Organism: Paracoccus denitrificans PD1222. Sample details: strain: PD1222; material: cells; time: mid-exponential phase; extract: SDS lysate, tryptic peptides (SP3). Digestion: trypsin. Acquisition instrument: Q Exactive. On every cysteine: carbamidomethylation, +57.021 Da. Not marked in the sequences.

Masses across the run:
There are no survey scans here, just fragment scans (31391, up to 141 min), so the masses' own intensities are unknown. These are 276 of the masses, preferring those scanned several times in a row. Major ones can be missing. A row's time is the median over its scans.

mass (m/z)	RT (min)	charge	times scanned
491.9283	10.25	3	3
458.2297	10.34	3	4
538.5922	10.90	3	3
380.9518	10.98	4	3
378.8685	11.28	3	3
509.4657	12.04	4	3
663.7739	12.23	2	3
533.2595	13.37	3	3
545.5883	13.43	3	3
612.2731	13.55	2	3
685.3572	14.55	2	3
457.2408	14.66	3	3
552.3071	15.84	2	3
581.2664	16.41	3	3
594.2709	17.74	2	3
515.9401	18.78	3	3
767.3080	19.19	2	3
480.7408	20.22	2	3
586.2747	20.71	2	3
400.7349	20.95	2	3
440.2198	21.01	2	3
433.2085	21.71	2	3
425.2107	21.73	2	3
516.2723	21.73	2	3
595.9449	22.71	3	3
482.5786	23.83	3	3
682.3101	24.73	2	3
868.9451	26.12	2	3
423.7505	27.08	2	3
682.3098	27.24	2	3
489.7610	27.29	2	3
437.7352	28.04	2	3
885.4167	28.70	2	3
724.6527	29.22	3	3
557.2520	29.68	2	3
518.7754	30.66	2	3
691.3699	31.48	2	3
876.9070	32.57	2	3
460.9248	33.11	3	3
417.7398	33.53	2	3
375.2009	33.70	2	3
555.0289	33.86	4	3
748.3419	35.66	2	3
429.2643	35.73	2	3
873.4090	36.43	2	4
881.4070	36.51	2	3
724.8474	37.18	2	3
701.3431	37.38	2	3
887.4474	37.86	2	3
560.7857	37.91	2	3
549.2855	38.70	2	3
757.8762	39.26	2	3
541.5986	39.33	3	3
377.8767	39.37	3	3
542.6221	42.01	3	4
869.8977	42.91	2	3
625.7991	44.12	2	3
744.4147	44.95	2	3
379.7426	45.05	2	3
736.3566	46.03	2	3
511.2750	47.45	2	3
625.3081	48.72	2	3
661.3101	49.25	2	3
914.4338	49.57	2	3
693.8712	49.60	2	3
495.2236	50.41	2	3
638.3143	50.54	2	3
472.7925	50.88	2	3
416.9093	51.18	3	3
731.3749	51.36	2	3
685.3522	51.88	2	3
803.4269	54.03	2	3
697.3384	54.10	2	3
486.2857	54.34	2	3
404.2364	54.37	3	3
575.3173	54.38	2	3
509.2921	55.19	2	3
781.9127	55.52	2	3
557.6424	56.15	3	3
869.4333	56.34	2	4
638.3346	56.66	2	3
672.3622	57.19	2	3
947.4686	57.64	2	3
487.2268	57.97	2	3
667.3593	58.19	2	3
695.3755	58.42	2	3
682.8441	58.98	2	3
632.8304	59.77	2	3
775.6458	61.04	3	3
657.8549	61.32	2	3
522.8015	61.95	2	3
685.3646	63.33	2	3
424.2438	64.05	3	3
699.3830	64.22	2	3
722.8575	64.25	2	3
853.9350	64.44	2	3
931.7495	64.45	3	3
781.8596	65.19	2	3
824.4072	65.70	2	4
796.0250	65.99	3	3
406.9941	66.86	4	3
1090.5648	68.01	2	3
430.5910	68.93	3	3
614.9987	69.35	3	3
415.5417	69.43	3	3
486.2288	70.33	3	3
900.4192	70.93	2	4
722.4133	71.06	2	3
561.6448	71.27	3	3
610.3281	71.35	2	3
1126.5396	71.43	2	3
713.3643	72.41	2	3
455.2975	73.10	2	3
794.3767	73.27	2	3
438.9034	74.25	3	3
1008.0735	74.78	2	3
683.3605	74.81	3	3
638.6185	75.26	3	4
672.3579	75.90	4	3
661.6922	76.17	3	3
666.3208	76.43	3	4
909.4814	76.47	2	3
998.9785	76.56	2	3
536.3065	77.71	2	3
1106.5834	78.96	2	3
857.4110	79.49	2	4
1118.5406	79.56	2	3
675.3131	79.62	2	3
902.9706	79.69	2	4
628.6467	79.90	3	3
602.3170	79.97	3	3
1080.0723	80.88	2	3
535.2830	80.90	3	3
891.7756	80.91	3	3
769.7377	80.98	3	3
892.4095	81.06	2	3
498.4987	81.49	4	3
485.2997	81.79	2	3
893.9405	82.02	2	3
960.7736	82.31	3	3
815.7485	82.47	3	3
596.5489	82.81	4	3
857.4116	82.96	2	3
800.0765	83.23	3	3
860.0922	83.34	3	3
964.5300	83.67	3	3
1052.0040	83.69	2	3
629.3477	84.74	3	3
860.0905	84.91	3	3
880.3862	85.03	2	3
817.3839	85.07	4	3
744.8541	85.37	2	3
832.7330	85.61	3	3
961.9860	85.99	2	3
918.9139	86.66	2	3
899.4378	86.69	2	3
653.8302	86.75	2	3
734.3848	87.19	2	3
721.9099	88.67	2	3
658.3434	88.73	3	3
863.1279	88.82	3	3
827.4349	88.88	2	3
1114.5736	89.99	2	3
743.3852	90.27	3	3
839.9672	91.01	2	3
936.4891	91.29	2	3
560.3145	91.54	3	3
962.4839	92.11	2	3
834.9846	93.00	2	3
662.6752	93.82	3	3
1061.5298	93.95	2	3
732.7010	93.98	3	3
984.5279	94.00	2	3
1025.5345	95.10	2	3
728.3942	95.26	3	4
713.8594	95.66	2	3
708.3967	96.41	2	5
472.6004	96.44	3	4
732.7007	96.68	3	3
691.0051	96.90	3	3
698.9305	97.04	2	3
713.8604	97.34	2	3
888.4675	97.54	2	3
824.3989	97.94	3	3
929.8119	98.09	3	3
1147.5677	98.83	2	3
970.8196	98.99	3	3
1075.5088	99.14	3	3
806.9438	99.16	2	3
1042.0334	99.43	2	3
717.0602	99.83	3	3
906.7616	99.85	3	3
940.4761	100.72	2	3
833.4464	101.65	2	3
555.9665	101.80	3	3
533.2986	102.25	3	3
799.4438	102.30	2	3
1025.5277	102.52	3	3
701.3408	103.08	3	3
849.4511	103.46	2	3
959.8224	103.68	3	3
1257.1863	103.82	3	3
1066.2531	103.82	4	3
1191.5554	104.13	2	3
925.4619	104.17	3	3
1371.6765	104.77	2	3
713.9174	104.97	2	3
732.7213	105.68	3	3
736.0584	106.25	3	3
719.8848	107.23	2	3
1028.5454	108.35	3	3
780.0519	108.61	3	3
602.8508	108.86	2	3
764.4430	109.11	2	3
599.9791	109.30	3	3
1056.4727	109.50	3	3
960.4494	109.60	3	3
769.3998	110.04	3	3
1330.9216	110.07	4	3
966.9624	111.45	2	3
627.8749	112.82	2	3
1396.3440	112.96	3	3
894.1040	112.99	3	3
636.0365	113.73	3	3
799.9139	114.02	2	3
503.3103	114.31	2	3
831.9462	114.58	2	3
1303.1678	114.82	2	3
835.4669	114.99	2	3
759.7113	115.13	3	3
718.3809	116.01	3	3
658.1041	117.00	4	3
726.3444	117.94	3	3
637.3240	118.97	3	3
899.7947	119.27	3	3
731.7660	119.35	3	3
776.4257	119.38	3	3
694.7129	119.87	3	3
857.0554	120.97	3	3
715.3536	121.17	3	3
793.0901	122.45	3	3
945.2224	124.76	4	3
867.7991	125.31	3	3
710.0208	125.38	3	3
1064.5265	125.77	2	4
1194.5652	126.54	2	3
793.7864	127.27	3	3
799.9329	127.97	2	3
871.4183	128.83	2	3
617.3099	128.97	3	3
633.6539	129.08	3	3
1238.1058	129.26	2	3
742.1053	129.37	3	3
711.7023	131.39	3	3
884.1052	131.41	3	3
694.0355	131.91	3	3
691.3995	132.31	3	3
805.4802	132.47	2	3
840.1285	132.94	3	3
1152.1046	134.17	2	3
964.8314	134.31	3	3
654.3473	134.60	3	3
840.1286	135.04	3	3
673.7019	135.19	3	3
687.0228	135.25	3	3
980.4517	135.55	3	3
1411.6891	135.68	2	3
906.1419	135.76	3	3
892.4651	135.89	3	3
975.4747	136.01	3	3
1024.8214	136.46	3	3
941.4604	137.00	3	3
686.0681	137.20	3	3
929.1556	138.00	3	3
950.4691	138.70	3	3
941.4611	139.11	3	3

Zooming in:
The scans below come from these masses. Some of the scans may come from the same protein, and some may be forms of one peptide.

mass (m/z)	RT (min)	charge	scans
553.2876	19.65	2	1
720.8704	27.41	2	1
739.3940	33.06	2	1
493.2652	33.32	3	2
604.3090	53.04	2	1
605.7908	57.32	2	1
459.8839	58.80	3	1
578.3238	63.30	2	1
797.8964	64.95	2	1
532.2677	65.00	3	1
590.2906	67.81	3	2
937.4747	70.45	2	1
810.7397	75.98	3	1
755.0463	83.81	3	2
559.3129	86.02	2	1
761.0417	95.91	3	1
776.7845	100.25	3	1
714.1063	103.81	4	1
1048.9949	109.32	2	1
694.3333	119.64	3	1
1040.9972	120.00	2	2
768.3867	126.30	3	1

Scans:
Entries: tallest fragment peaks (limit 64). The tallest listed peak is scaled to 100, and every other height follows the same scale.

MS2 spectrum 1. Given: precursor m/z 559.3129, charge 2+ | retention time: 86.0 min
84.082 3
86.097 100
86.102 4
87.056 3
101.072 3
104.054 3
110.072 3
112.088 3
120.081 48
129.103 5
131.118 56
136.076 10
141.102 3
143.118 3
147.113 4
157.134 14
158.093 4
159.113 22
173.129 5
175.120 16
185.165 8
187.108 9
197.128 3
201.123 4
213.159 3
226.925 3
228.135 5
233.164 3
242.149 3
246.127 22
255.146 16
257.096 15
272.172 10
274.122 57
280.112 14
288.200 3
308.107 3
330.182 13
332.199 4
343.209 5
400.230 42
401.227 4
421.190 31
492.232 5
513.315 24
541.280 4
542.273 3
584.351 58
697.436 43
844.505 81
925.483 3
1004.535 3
Likeliest peptide: LCFLALGAPR
Probability correct: 0.99
Labelled peaks: y1 175.120, y2 272.172, y3 343.209, y4 400.230, y5 513.315, y6 584.351, y7 697.436, y8 844.505, y9 1004.535, b2 274.122, b3 421.190, y1-NH3 158.093, y2-NH3 255.146, a2 246.127, int ALG 242.149, int CF-CO 280.112, int CF 308.107, int FLA 332.199, immonium L/I 86.097, immonium R-NH3 112.088, immonium F 120.081

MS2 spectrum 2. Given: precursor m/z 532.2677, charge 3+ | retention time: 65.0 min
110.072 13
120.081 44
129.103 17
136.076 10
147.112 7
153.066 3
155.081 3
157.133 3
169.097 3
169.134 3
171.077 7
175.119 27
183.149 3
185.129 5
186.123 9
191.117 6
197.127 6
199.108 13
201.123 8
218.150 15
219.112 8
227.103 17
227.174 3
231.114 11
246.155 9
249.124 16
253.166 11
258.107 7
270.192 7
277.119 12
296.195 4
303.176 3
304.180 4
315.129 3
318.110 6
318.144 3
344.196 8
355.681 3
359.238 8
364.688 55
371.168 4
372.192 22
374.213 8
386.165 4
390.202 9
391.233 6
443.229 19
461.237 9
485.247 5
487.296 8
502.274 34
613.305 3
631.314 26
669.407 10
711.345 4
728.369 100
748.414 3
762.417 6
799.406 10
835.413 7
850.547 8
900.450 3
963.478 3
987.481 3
Likeliest peptide: EFIAFSTAPEQQAR
Probability correct: 0.99
Labelled peaks: y1 175.119, y2 246.155, y3 374.213, y4 502.274, y5 631.314, y6 728.369, y6++ 364.688, y7 799.406, y8 900.450, y9 987.481, b2 277.119, b3 390.202, b4 461.237, y4-NH3 485.247, y5-H2O 613.305, y6-NH3 711.345, y6-H2O++ 355.681, b3-H2O 372.192, b4-H2O 443.229, a2 249.124, int IA-CO 157.133, int AP 169.097, int IA 185.129, int AF-CO 191.117, int PE-CO 199.108, int AF 219.112, int PE 227.103, int EQ 258.107, int EQQ 386.165, immonium F 120.081

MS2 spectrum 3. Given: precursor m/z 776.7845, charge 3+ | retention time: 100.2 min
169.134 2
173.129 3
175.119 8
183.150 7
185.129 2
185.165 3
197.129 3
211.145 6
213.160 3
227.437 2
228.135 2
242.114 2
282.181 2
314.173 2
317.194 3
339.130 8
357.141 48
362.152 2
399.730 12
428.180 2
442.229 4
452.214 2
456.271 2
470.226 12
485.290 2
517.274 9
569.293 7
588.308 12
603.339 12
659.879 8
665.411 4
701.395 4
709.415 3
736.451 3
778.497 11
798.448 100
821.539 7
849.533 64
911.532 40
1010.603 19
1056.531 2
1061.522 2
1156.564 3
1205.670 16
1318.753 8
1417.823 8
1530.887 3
Likeliest peptide: IAGRPVALAPGSDLVLPLAAEAAR
Probability correct: 0.99
Labelled peaks: y1 175.119, y3 317.194, y5 517.274, y6 588.308, y7 701.395, y8 798.448, y8++ 399.730, y9 911.532, y9++ 456.271, y10 1010.603, b2 185.129, b7 665.411, b8 778.497, b9 849.533, b13 1205.670, b13++ 603.339, b14 1318.753, b14++ 659.879, b15 1417.823, b15++ 709.415, a9 821.539, int PV-CO 169.134, int LP-CO 183.150, int LV-CO 185.165, int PV 197.129, int LP 211.145, int LV 213.160, int PGS 242.114, int LAP 282.181, int PGSD 357.141, int PGSDL 470.226, int PGSDLV 569.293

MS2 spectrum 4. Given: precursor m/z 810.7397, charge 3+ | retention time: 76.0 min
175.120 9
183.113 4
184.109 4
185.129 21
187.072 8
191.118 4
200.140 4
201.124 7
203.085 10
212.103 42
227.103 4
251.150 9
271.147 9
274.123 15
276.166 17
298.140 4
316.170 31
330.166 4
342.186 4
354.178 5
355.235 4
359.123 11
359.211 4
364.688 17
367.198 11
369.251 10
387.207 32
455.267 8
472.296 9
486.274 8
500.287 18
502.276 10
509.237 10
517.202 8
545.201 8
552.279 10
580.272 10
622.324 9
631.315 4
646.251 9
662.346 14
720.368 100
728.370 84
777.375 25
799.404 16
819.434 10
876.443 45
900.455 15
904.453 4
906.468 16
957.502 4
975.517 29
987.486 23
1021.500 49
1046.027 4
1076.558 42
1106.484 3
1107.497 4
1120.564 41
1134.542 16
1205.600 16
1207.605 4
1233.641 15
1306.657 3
Relative to scan 2, this peptide measures about 835.42 Da heavier. The peaks in common include scan 2's y1, y4, y5, y6, y6++, y7, y8 and y9.
Likeliest peptide: GAPNPEAAKEFIAFSTAPEQQAR
Probability correct: 0.90
Labelled peaks: y1 175.120, y4 502.276, y5 631.315, y6 728.370, y6++ 364.688, y7 799.404, y8 900.455, y9 987.486, y10 1134.542, y11 1205.600, y19++ 1046.027, b12-H2O 1207.605, int PEA 298.140, int PNPEA 509.237, int PNPEAA 580.272

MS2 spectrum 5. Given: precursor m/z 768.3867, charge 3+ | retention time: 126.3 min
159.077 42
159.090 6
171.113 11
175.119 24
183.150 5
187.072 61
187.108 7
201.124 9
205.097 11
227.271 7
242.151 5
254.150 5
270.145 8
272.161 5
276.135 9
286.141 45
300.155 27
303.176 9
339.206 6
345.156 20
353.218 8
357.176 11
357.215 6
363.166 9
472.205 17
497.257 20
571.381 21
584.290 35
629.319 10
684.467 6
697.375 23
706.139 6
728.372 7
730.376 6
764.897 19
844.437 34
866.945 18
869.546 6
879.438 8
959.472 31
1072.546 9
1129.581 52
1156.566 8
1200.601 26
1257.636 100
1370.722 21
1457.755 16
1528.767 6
Likeliest peptide: DALGDVGFASIGAGLDFLSGHQR
Probability correct: 0.99
Labelled peaks: y1 175.119, y2 303.176, y4 497.257, y5 584.290, y6 697.375, y7 844.437, y8 959.472, y9 1072.546, y10 1129.581, y11 1200.601, y12 1257.636, y12++ 629.319, y13 1370.722, y14 1457.755, y15 1528.767, y15++ 764.897, y17++ 866.945, b2 187.072, b3 300.155, b4 357.176, b5 472.205, b13-H2O 1156.566, a2 159.077, a3 272.161, int LG 171.113, int SI 201.124, int GF 205.097, int ALG 242.151, int GFA 276.135, int LGD 286.141, int GFAS 363.166

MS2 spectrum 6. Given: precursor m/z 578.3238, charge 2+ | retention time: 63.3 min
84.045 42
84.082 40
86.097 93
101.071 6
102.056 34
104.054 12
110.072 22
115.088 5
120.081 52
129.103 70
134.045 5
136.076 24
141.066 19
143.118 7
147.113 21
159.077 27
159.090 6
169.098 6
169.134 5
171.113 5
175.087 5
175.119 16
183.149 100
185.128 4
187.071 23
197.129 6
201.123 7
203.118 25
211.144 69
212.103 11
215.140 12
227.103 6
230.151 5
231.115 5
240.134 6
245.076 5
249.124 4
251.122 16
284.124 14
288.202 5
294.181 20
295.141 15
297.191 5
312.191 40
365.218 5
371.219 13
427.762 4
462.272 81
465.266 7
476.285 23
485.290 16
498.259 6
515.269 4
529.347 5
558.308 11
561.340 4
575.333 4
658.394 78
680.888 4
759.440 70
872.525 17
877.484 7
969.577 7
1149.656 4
Likeliest peptide: GEPLTPVPAFK
Probability correct: 0.99
Labelled peaks: y1 147.113, y2 294.181, y3 365.218, y4 462.272, y5 561.340, y6 658.394, y7 759.440, y8 872.525, y9 969.577, y9++ 485.290, b2 187.071, b3 284.124, b5 498.259, y1-H2O 129.103, y7-H2O++ 371.219, y8-H2O++ 427.762, y9-H2O++ 476.285, a2 159.077, int PA 169.098, int PV-CO 169.134, int PL-CO 183.149, int PV 197.129, int PL 211.144, int LT 215.140, int EP 227.103, int PLT 312.191, immonium E-H2O 84.045, immonium K-NH3 84.082, immonium L/I 86.097, immonium E 102.056, immonium F 120.081

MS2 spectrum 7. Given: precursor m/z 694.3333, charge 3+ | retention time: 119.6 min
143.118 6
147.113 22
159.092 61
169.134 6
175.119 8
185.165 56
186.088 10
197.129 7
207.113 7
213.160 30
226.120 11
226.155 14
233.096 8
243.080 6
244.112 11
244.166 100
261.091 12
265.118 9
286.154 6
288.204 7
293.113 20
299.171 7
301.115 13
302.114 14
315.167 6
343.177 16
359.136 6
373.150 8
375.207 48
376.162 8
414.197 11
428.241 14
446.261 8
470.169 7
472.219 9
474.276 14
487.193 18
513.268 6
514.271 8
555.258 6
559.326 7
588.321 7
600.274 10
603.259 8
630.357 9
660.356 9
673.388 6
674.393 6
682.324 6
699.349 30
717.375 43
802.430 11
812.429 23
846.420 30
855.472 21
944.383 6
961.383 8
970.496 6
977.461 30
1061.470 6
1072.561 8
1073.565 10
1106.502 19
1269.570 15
Likeliest peptide: IVWDGQIYEMEGWVMPK
Probability correct: 0.99
Labelled peaks: y1 147.113, y2 244.166, y3 375.207, y4 474.276, y5 660.356, y6 717.375, y7 846.420, y8 977.461, y9 1106.502, y10 1269.570, b2 213.160, b4 514.271, b6 699.349, b7 812.429, y2-H2O 226.155, b6-NH3 682.324, a2 185.165, int GQ 186.088, int EM-CO 233.096, int EM-H2O 243.080, int EM 261.091, int YE-CO 265.118, int VW 286.154, int YE 293.113, int GQI 299.171, int DGQ 301.115, int WD 302.114, int GWV 343.177, int WDG 359.136, int EGW 373.150, int DGQI 414.197, int EGWV 472.219, int WDGQ 487.193, immonium W 159.092
Looks chimeric with: TETHEFDTVISAVGIVGNVENLGLEK/4 at m/z 693.61, with y4 446.261, y6 673.388, y7 802.430, y10 1072.561

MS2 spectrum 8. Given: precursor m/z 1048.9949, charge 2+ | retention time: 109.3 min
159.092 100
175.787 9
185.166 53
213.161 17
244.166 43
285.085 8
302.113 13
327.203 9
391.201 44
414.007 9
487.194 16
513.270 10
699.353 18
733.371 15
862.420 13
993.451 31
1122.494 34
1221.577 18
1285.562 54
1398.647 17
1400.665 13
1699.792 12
Against scan 7, the neutral mass is about 16.00 Da heavier. Shared peaks include scan 7's b2, b6 and y2. Shifted by that mass: that scan's y3 to 391.201, y6 to 733.371, y7 to 862.420, y8 to 993.451, y9 to 1122.494.
Likeliest peptide: IVWDGQIYEMEGWVM[Oxidation]PK
Probability correct: 0.99
Labelled peaks: y2 244.166, y3 391.201, y6 733.371, y7 862.420, y8 993.451, y9 1122.494, y10 1285.562, y11 1398.647, b2 213.161, b6 699.353, y3-CH4SO 327.203, a2 185.166, int WD 302.113, int WDGQ 487.194, immonium W 159.092

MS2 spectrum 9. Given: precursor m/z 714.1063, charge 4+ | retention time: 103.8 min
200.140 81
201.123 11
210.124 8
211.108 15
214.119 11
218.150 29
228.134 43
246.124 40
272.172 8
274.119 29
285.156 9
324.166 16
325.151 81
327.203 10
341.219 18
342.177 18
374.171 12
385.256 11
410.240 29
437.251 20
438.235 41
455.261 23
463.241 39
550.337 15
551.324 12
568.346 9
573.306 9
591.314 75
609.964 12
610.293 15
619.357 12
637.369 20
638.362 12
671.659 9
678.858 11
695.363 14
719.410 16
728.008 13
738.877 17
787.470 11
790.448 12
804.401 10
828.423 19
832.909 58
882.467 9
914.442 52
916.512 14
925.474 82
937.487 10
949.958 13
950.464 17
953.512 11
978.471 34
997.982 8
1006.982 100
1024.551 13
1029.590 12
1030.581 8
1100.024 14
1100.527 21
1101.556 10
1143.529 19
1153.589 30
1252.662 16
Likeliest peptide: QVNLLSWGGAYGMSHVEAYAKPFEAK
Probability correct: 0.99
Labelled peaks: y2 218.150, y5 591.314, y6 719.410, y7 790.448, y8 953.512, y9 1024.551, y10 1153.589, y11 1252.662, y12++ 695.363, y13++ 738.877, y14++ 804.401, y15++ 832.909, y16++ 914.442, y16+++ 609.964, y17++ 949.958, y18++ 978.471, y19++ 1006.982, y19+++ 671.659, y20++ 1100.024, y21++ 1143.529, b2 228.134, b3 342.177, b4 455.261, b5 568.346, y2-NH3 201.123, y5-H2O 573.306, y19-H2O++ 997.982, b2-H2O 210.124, b2-NH3 211.108, b3-H2O 324.166, b3-NH3 325.151, b4-H2O 437.251, b4-NH3 438.235, b5-H2O 550.337, b5-NH3 551.324, b6-H2O 637.369, b9-H2O 937.487, a2 200.140, int SW-CO 246.124, int SW 274.119, int VNL 327.203, int NLL 341.219, int PFE 374.171, y16+++ 13C 610.293, y17++ 13C 950.464, y20++ 13C 1100.527
Looks chimeric with: AAAALIEGVELTLR/2 at m/z 713.92, with b3 214.119, b4 285.156, y7 787.470, y8 916.512, y9 1029.590

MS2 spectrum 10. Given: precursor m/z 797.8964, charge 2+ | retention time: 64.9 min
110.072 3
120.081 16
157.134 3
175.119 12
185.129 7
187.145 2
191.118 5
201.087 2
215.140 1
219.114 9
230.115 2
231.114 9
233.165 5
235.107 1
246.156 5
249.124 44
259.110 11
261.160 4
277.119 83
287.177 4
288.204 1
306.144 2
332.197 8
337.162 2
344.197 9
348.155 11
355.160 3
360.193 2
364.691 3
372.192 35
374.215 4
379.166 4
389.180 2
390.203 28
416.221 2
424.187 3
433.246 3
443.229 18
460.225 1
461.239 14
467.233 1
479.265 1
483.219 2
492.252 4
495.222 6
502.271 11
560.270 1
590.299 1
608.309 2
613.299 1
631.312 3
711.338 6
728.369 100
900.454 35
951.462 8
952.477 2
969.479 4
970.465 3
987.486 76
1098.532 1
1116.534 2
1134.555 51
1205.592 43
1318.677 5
The same neutral mass as scan 2, at another charge and at about the same time. The peaks in common include that scan's y1, y2, y3, y4, y5, y6, y8 and y9.
Likeliest peptide: EFIAFSTAPEQQAR
Probability correct: 0.99
Labelled peaks: y1 175.119, y2 246.156, y3 374.215, y4 502.271, y5 631.312, y6 728.369, y8 900.454, y9 987.486, y10 1134.555, y11 1205.592, y12 1318.677, b2 277.119, b3 390.203, b4 461.239, b5 608.309, y6-NH3 711.338, y9-H2O 969.479, y9-NH3 970.465, y10-H2O 1116.534, b2-H2O 259.110, b3-H2O 372.192, b4-H2O 443.229, b5-H2O 590.299, a2 249.124, a4 433.246, int IA-CO 157.134, int IA 185.129, int AF-CO 191.118, int AF 219.114, int FI-CO 233.165, int FS 235.107, int FI 261.160, int AFS 306.144, int FIA 332.197, int PEQ 355.160, int FIAF 479.265, int PEQQ 483.219, immonium F 120.081

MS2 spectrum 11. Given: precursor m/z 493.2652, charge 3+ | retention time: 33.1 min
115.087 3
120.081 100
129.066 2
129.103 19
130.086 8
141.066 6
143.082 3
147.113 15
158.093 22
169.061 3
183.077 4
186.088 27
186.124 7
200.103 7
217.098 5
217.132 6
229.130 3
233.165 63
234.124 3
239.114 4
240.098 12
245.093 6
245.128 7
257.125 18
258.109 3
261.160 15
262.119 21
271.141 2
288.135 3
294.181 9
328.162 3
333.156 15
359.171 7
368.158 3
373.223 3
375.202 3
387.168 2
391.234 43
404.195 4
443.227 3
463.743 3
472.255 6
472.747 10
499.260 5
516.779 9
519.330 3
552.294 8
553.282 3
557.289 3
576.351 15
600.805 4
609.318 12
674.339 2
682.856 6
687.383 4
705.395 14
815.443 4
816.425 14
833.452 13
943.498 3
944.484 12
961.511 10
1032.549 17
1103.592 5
Likeliest peptide: IFNAAQQEGKPFK
Probability correct: 0.99
Labelled peaks: y1 147.113, y2 294.181, y3 391.234, y4 519.330, y5 576.351, y6 705.395, y7 833.452, y8 961.511, y9 1032.549, y9++ 516.779, y10 1103.592, y10++ 552.294, y11++ 609.318, y12++ 682.856, b2 261.160, b3 375.202, y1-H2O 129.103, y1-NH3 130.086, y3-H2O 373.223, y6-H2O 687.383, y7-H2O 815.443, y7-NH3 816.425, y8-H2O 943.498, y8-NH3 944.484, y8-H2O++ 472.255, y8-NH3++ 472.747, y11-NH3++ 600.805, y12-NH3++ 674.339, a2 233.165, int AA-CO 115.087, int AA 143.082, int NA-CO 158.093, int NA 186.088, int GK 186.124, int AQ 200.103, int PF-CO 217.132, int QQ-CO 229.130, int FN-CO 234.124, int QE-H2O 240.098, int PF 245.128, int QQ 257.125, int QE 258.109, int FN 262.119, int AAQ 271.141, int AQQ 328.162, int FNA 333.156, int FNAA 404.195, int QEGK 443.227, immonium F 120.081

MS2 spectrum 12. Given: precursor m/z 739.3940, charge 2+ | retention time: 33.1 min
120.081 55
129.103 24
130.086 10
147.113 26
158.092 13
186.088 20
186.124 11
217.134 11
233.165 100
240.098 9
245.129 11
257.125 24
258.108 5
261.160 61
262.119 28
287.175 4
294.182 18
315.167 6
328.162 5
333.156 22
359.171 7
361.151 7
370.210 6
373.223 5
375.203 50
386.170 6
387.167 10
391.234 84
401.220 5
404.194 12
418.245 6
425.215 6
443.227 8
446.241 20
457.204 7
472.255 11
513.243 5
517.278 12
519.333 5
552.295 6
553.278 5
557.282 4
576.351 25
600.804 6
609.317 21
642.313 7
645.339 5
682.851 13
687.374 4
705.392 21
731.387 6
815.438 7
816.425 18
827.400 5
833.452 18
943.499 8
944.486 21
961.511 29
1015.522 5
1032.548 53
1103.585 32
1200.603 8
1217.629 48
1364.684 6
The same neutral mass as scan 11, in a different charge state and at about the same time. Recurring here: that scan's y6, y7, y8, y9, y10, y10++, y11++ and y12++.
Likeliest peptide: IFNAAQQEGKPFK
Probability correct: 0.99
Labelled peaks: y1 147.113, y2 294.182, y3 391.234, y4 519.333, y5 576.351, y6 705.392, y7 833.452, y8 961.511, y9 1032.548, y10 1103.585, y10++ 552.295, y11 1217.629, y11++ 609.317, y12++ 682.851, b2 261.160, b3 375.203, b4 446.241, b5 517.278, b6 645.339, y1-H2O 129.103, y1-NH3 130.086, y3-H2O 373.223, y7-H2O 815.438, y7-NH3 816.425, y8-H2O 943.499, y8-NH3 944.486, y8-H2O++ 472.255, y9-NH3 1015.522, y11-NH3 1200.603, y11-NH3++ 600.804, a2 233.165, a4 418.245, int NA-CO 158.092, int NA 186.088, int GK 186.124, int PF-CO 217.134, int QE-H2O 240.098, int PF 245.129, int QQ 257.125, int QE 258.108, int FN 262.119, int EGK 315.167, int AQQ 328.162, int FNA 333.156, int QQE 386.170, int FNAA 404.194, int QEGK 443.227, int AQQE 457.204, immonium F 120.081

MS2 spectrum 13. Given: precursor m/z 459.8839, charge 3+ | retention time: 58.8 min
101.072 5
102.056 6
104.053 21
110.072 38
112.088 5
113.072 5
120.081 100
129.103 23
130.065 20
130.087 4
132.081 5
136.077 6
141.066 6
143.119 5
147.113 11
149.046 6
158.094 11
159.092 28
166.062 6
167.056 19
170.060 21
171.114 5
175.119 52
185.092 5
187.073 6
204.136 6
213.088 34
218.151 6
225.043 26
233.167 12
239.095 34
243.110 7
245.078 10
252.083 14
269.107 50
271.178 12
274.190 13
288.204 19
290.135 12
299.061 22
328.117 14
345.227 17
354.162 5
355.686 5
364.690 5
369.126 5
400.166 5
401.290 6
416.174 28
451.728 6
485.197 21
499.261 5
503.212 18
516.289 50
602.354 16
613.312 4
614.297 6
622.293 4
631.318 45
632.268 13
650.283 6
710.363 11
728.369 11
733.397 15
Likeliest peptide: MHFSFPDGNAVR
Probability correct: 0.99
Labelled peaks: y1 175.119, y2 274.190, y3 345.227, y5 516.289, y6 631.318, y7 728.369, y7++ 364.690, b2 269.107, b3 416.174, b4 503.212, b5 650.283, y1-NH3 158.094, y5-NH3 499.261, y6-H2O 613.312, y6-NH3 614.297, y7-H2O 710.363, y7-H2O++ 355.686, b4-H2O 485.197, b5-H2O 632.268, int AV-CO 143.119, int AV 171.114, int PD-CO 185.092, int PD 213.088, int GNA 243.110, immonium M 104.053, immonium H 110.072, immonium R-NH3 112.088, immonium F 120.081

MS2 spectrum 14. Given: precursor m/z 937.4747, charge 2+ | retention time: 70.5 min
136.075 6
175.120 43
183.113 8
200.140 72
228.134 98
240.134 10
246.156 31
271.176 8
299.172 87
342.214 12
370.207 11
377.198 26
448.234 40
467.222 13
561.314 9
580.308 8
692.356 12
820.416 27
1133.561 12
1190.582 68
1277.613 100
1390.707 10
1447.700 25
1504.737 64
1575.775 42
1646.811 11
Likeliest peptide: NLAAGGLSGGQQQMLAMAR
Probability correct: 0.99
Labelled peaks: y1 175.120, y2 246.156, y3 377.198, y4 448.234, y5 561.314, y6 692.356, y7 820.416, y10 1133.561, y11 1190.582, y12 1277.613, y13 1390.707, y14 1447.700, y15 1504.737, y16 1575.775, y17 1646.811, b2 228.134, b3 299.172, b4 370.207, b6-NH3 467.222, b7-NH3 580.308, a2 200.140, a3 271.176, a4 342.214

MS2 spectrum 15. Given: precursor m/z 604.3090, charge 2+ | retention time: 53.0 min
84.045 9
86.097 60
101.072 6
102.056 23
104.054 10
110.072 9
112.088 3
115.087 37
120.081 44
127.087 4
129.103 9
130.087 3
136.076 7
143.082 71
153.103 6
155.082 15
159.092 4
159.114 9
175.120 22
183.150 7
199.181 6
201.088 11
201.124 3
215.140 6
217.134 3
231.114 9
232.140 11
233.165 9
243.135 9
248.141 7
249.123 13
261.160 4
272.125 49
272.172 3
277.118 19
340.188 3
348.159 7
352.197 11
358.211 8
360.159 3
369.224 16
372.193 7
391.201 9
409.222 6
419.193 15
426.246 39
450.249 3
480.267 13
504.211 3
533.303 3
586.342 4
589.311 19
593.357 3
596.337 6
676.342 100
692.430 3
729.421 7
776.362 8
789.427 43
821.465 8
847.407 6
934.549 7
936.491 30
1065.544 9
Likeliest peptide: AAEFISYGPPR
Probability correct: 0.99
Labelled peaks: y1 175.120, y2 272.172, y3 369.224, y4 426.246, y5 589.311, y6 676.342, y7 789.427, y8 936.491, y9 1065.544, b2 143.082, b3 272.125, b4 419.193, y3-NH3 352.197, y4-NH3 409.222, a2 115.087, a4 391.201, int GP-CO 127.087, int GP 155.082, int AE 201.088, int IS 201.124, int FI-CO 233.165, int EF-CO 249.123, int FI 261.160, int EF 277.118, immonium E-H2O 84.045, immonium L/I 86.097, immonium E 102.056, immonium R-NH3 112.088, immonium F 120.081, immonium Y 136.076

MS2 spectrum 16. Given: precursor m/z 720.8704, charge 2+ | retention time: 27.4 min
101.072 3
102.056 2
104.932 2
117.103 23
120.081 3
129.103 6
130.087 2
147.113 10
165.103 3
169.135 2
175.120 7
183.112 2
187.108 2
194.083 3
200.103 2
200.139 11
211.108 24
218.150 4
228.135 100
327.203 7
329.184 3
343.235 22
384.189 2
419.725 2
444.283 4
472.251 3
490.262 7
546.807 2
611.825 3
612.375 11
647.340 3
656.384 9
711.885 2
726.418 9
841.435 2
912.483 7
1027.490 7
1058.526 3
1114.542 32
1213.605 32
Likeliest peptide: VQVSDADNPATPVK
Probability correct: 0.99
Labelled peaks: y1 147.113, y3 343.235, y4 444.283, y6 612.375, y7 726.418, y8 841.435, y9 912.483, y11 1114.542, y12 1213.605, b2 228.135, b3 327.203, y1-H2O 129.103, y1-NH3 130.087, b2-NH3 211.108, a2 200.139, int VS 187.108, int NPAT 384.189, immonium Q 101.072

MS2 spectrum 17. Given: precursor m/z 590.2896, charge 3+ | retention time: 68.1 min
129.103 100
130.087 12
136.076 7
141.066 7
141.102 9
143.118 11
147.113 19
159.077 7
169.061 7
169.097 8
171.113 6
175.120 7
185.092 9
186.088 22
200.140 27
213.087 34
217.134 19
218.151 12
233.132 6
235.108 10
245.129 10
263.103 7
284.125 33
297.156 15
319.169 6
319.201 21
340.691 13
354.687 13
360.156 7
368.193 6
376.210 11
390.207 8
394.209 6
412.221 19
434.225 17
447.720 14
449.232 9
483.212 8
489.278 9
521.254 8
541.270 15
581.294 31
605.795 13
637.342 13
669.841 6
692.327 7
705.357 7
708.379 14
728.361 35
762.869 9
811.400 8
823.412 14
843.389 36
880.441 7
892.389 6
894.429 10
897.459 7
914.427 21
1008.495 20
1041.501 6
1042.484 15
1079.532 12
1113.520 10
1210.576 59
Likeliest peptide: FPDAKPAGAADFFDTAK
Probability correct: 0.99
Labelled peaks: y1 147.113, y2 218.151, y3 319.201, y4 434.225, y5 581.294, y6 728.361, y7 843.389, y8 914.427, y10 1042.484, y11 1113.520, y12 1210.576, y12++ 605.795, y13++ 669.841, y14++ 705.357, y15++ 762.869, y16++ 811.400, y16+++ 541.270, b2 245.129, b3 360.156, b11 1041.501, b11++ 521.254, y1-H2O 129.103, y1-NH3 130.087, y2-H2O 200.140, a2 217.134, int PA-CO 141.102, int PA 169.097, int PD-CO 185.092, int PD 213.087, int DF-CO 235.108, int DF 263.103, int PDA 284.125, int PAGA 297.156, int PAGAA 368.193, int PDAK 412.221

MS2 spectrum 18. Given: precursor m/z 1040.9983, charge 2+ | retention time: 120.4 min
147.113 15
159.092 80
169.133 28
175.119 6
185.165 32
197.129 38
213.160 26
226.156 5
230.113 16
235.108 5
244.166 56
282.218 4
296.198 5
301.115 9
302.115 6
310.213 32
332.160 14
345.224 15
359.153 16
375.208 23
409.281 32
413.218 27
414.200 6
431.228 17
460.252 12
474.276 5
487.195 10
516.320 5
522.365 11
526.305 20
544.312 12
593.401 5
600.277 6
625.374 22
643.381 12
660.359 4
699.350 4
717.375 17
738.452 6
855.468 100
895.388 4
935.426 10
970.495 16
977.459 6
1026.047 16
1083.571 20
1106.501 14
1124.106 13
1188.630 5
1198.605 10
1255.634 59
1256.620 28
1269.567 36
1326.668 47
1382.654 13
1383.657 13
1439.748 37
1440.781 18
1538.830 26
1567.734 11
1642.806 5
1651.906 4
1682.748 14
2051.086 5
Same neutral mass as scan 7, at another charge. Recurring here: scan 7's y2, y3, y4, y5, y6, y8, y9 and y10.
Likeliest peptide: IVWDGQIYEMEGWVMPK
Probability correct: 0.99
Labelled peaks: y1 147.113, y2 244.166, y3 375.208, y4 474.276, y5 660.359, y6 717.375, y8 977.459, y9 1106.501, y10 1269.567, y11 1382.654, y13 1567.734, y14 1682.748, b2 213.160, b6 699.350, y2-H2O 226.156, a2 185.165, int DGQ 301.115, int DGQI 414.200, int WDGQ 487.195, immonium W 159.092, y11 13C 1383.657
Looks chimeric with: SFPVIVLAGDIDPQAVDVAR/2 at m/z 1041.57, with y1 175.119, b2 235.108, b3 332.160, y3 345.224, b4 431.228, y4 460.252, b5 544.312, b6 643.381, y8 855.468, y9 970.495, y11 1198.605, y12 1255.634, y13 1326.668, y14 1439.748, y15 1538.830, y16 1651.906

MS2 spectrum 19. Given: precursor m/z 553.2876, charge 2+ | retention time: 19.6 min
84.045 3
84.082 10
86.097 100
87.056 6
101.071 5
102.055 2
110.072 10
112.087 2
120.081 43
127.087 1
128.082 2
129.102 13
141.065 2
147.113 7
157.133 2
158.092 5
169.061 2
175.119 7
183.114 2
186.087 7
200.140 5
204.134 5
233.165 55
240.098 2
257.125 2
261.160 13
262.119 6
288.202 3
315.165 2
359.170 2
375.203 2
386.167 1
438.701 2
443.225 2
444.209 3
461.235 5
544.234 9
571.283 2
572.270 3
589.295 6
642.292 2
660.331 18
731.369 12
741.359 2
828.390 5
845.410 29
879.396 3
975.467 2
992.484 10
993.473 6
Compared with scan 12, the neutral mass is about 372.21 Da lighter. Shared peaks include that scan's b2, b3 and y1. Shifted by that mass: scan 12's y5 to 204.134 (y2 here), y7 to 461.235 (y4 here), y8 to 589.295 (y5 here), y9 to 660.331 (y6 here), y10 to 731.369 (y7 here).
Likeliest peptide: IFNAAQQEGK
Probability correct: 0.99
Labelled peaks: y1 147.113, y2 204.134, y4 461.235, y5 589.295, y6 660.331, y7 731.369, y8 845.410, y9 992.484, b2 261.160, b3 375.203, y1-H2O 129.102, y3-H2O 315.165, y4-H2O 443.225, y4-NH3 444.209, y5-H2O 571.283, y5-NH3 572.270, y8-NH3 828.390, a2 233.165, int NA-CO 158.092, int NA 186.087, int QQ 257.125, int FN 262.119, int QQE 386.167, immonium E-H2O 84.045, immonium K-NH3 84.082, immonium L/I 86.097, immonium N 87.056, immonium Q 101.071, immonium E 102.055, immonium F 120.081

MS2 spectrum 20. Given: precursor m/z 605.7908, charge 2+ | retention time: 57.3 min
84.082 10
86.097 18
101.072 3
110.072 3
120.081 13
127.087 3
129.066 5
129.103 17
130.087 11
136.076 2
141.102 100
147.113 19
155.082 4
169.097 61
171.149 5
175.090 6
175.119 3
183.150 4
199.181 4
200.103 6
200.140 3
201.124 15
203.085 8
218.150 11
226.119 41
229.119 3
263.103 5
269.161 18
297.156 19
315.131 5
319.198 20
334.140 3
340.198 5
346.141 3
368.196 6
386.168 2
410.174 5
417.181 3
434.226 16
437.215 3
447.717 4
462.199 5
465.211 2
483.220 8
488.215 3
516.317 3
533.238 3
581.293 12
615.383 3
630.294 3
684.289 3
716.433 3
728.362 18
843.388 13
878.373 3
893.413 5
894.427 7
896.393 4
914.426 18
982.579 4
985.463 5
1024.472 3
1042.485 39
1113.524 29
Compared with scan 17, the neutral mass is about 558.28 Da lighter. Recurring here: scan 17's y3, y4, y5, y6, y7, y8, y10 and y11. Shifted by that mass: scan 17's b11 to 483.220 (b6 here).
Likeliest peptide: PAGAADFFDTAK
Probability correct: 0.99
Labelled peaks: y1 147.113, y2 218.150, y3 319.198, y4 434.226, y5 581.293, y6 728.362, y7 843.388, y8 914.426, y9 985.463, y10 1042.485, y11 1113.524, b2 169.097, b3 226.119, b4 297.156, b5 368.196, b6 483.220, b7 630.294, y1-H2O 129.103, y1-NH3 130.087, y2-H2O 200.140, y2-NH3 201.124, y10-H2O 1024.472, b6-H2O 465.211, a2 141.102, a4 269.161, a5 340.198, int AG-CO 101.072, int AG 129.066, int AGA 200.103, int DF 263.103, int GAAD 315.131, int ADF 334.140, int DFF 410.174, immonium K-NH3 84.082, immonium F 120.081

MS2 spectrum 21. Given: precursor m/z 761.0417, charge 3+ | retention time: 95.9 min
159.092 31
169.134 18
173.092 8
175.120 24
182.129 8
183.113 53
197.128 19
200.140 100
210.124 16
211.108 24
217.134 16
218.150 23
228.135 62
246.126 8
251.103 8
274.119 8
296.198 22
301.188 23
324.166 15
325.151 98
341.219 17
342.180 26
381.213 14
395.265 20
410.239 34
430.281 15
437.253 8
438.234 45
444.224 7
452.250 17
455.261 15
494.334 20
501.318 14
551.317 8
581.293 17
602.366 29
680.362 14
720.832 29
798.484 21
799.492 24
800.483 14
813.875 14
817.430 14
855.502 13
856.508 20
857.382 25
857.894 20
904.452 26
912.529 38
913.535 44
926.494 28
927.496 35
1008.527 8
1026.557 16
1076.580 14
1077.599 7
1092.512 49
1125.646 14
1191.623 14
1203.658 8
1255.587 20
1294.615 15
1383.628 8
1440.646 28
Relative to scan 9, the neutral mass is about 572.29 Da lighter. The peaks in common include that scan's b2, b3, b4 and y2. Moved by the same mass, divided by the ion's charge: scan 9's y8 to 381.213 (y3 here), y9 to 452.250 (y4 here), y10 to 581.293 (y5 here), y11 to 680.362 (y6 here), y19++ to 720.832 (y14++ here).
Likeliest peptide: QVNLLSWGGAYGMSHVEAYAK
Probability correct: 0.99
Labelled peaks: y2 218.150, y3 381.213, y4 452.250, y5 581.293, y6 680.362, y7 817.430, y8 904.452, y10 1092.512, y11 1255.587, y13 1383.628, y14 1440.646, y14++ 720.832, y15++ 813.875, y16++ 857.382, b2 228.135, b3 342.180, b4 455.261, y8-NH3++ 444.224, b2-H2O 210.124, b2-NH3 211.108, b3-H2O 324.166, b3-NH3 325.151, b4-H2O 437.253, b4-NH3 438.234, b5-NH3 551.317, b10-H2O 1008.527, a2 200.140, int SW-CO 246.126, int SW 274.119, int NLL 341.219, immonium W 159.092

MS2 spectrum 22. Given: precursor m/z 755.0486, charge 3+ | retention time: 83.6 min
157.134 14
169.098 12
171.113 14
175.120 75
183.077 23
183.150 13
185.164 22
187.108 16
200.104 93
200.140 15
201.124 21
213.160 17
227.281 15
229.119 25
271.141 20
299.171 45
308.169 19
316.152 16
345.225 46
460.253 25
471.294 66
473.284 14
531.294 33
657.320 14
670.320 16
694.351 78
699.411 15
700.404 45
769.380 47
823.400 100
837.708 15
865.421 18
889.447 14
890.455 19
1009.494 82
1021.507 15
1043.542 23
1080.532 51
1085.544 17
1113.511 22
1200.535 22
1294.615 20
Likeliest peptide: AQVEAGNVSIDVASVEYADAVR
Probability correct: 0.99
Labelled peaks: y1 175.120, y3 345.225, y4 460.253, y5 531.294, y6 694.351, y7 823.400, y9 1009.494, y10 1080.532, y12 1294.615, b2 200.104, b3 299.171, b7 670.320, b8 769.380, b2-NH3 183.077, int VS-H2O 169.098, int VA 171.113, int VS 187.108, int SI 201.124, int VE 229.119, int GNV 271.141, int SID 316.152

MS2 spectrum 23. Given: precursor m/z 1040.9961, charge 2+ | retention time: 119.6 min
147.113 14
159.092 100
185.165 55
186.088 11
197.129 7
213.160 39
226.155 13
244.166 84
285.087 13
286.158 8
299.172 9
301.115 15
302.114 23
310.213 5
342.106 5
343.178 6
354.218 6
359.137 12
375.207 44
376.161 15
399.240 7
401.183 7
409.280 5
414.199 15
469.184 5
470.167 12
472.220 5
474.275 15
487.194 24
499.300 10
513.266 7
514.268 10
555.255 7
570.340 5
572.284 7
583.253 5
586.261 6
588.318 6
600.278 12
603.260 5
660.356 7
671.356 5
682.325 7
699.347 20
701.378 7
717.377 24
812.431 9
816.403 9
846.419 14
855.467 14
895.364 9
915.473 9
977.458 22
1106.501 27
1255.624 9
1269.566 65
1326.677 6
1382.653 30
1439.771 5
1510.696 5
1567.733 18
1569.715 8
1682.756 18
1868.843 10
The same neutral mass as scan 7, in a different charge state and at about the same time. Recurring here: that scan's y3, y4, y5, y6, y7, y8, y9 and y10.
Likeliest peptide: IVWDGQIYEMEGWVMPK
Probability correct: 0.99
Labelled peaks: y1 147.113, y2 244.166, y3 375.207, y4 474.275, y5 660.356, y6 717.377, y7 846.419, y8 977.458, y9 1106.501, y10 1269.566, y11 1382.653, y12 1510.696, y13 1567.733, y14 1682.756, y15 1868.843, b2 213.160, b3 399.240, b4 514.268, b6 699.347, b7 812.431, y2-H2O 226.155, b6-NH3 682.325, a2 185.165, a6 671.356, int GQ 186.088, int VW 286.158, int GQI 299.172, int DGQ 301.115, int WD 302.114, int GWV 343.178, int WDG 359.137, int VWD 401.183, int DGQI 414.199, int EGWV 472.220, int WDGQ 487.194, immonium W 159.092

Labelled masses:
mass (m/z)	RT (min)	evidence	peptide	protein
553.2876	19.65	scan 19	IFNAAQQEGK	Extracellular solute-binding protein, family 1 (A1B400)
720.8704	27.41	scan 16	VQVSDADNPATPVK	Extracellular solute-binding protein, family 1 (A1B400)
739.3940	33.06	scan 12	IFNAAQQEGKPFK	Extracellular solute-binding protein, family 1 (A1B400)
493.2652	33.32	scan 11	IFNAAQQEGKPFK	Extracellular solute-binding protein, family 1 (A1B400)
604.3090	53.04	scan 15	AAEFISYGPPR	Extracellular solute-binding protein, family 1 (A1B400)
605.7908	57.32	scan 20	PAGAADFFDTAK	Extracellular solute-binding protein, family 1 (A1B400)
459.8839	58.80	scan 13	MHFSFPDGNAVR	Glycosyl transferase, WecB/TagA/CpsF family (A1B0A2)
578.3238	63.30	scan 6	GEPLTPVPAFK	Amino acid/amide ABC transporter ATP-binding protein 2, HAAT family (A1BBG0)
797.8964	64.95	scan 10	EFIAFSTAPEQQAR	Extracellular solute-binding protein, family 1 (A1B400)
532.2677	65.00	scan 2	EFIAFSTAPEQQAR	Extracellular solute-binding protein, family 1 (A1B400)
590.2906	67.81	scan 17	FPDAKPAGAADFFDTAK	Extracellular solute-binding protein, family 1 (A1B400)
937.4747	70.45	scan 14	NLAAGGLSGGQQQMLAMAR	Amino acid/amide ABC transporter ATP-binding protein 2, HAAT family (A1BBG0)
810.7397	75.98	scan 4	GAPNPEAAKEFIAFSTAPEQQAR	Extracellular solute-binding protein, family 1 (A1B400)
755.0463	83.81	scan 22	AQVEAGNVSIDVASVEYADAVR	Extracellular solute-binding protein, family 1 (A1B400)
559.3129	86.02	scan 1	LCFLALGAPR	Glycosyl transferase, WecB/TagA/CpsF family (A1B0A2)
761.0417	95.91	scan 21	QVNLLSWGGAYGMSHVEAYAK	Extracellular solute-binding protein, family 1 (A1B400)
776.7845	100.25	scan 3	IAGRPVALAPGSDLVLPLAAEAAR	Glycosyl transferase, WecB/TagA/CpsF family (A1B0A2)
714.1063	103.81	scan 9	QVNLLSWGGAYGMSHVEAYAKPFEAK	Extracellular solute-binding protein, family 1 (A1B400)
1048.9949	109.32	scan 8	IVWDGQIYEMEGWVM[Oxidation]PK	Extracellular solute-binding protein, family 1 (A1B400)
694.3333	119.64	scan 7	IVWDGQIYEMEGWVMPK	Extracellular solute-binding protein, family 1 (A1B400)
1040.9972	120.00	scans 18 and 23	IVWDGQIYEMEGWVMPK	Extracellular solute-binding protein, family 1 (A1B400)
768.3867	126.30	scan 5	DALGDVGFASIGAGLDFLSGHQR	Glycosyl transferase, WecB/TagA/CpsF family (A1B0A2)

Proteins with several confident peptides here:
- Scans 1, 3, 5 and 13: 4 peptides of Glycosyl transferase, WecB/TagA/CpsF family (Pden_0834, A1B0A2). These scans cover residues 1-12, 77-100, 162-171 and 181-203 of its 257 residues.
- Scans 2, 4, 7, 8, 9, 10, 11, 12, 15, 16, 17, 18, 19, 20, 21, 22 and 23: 12 peptides of Extracellular solute-binding protein, family 1 (Pden_2152, A1B400). These scans cover residues 25-50, 55-90, 144-160 and 241-304 of its 360 residues.
- Scans 6 and 14: 2 peptides of Amino acid/amide ABC transporter ATP-binding protein 2, HAAT family (Pden_4793, A1BBG0). These scans cover residues 62-72 and 128-146 of its 233 residues.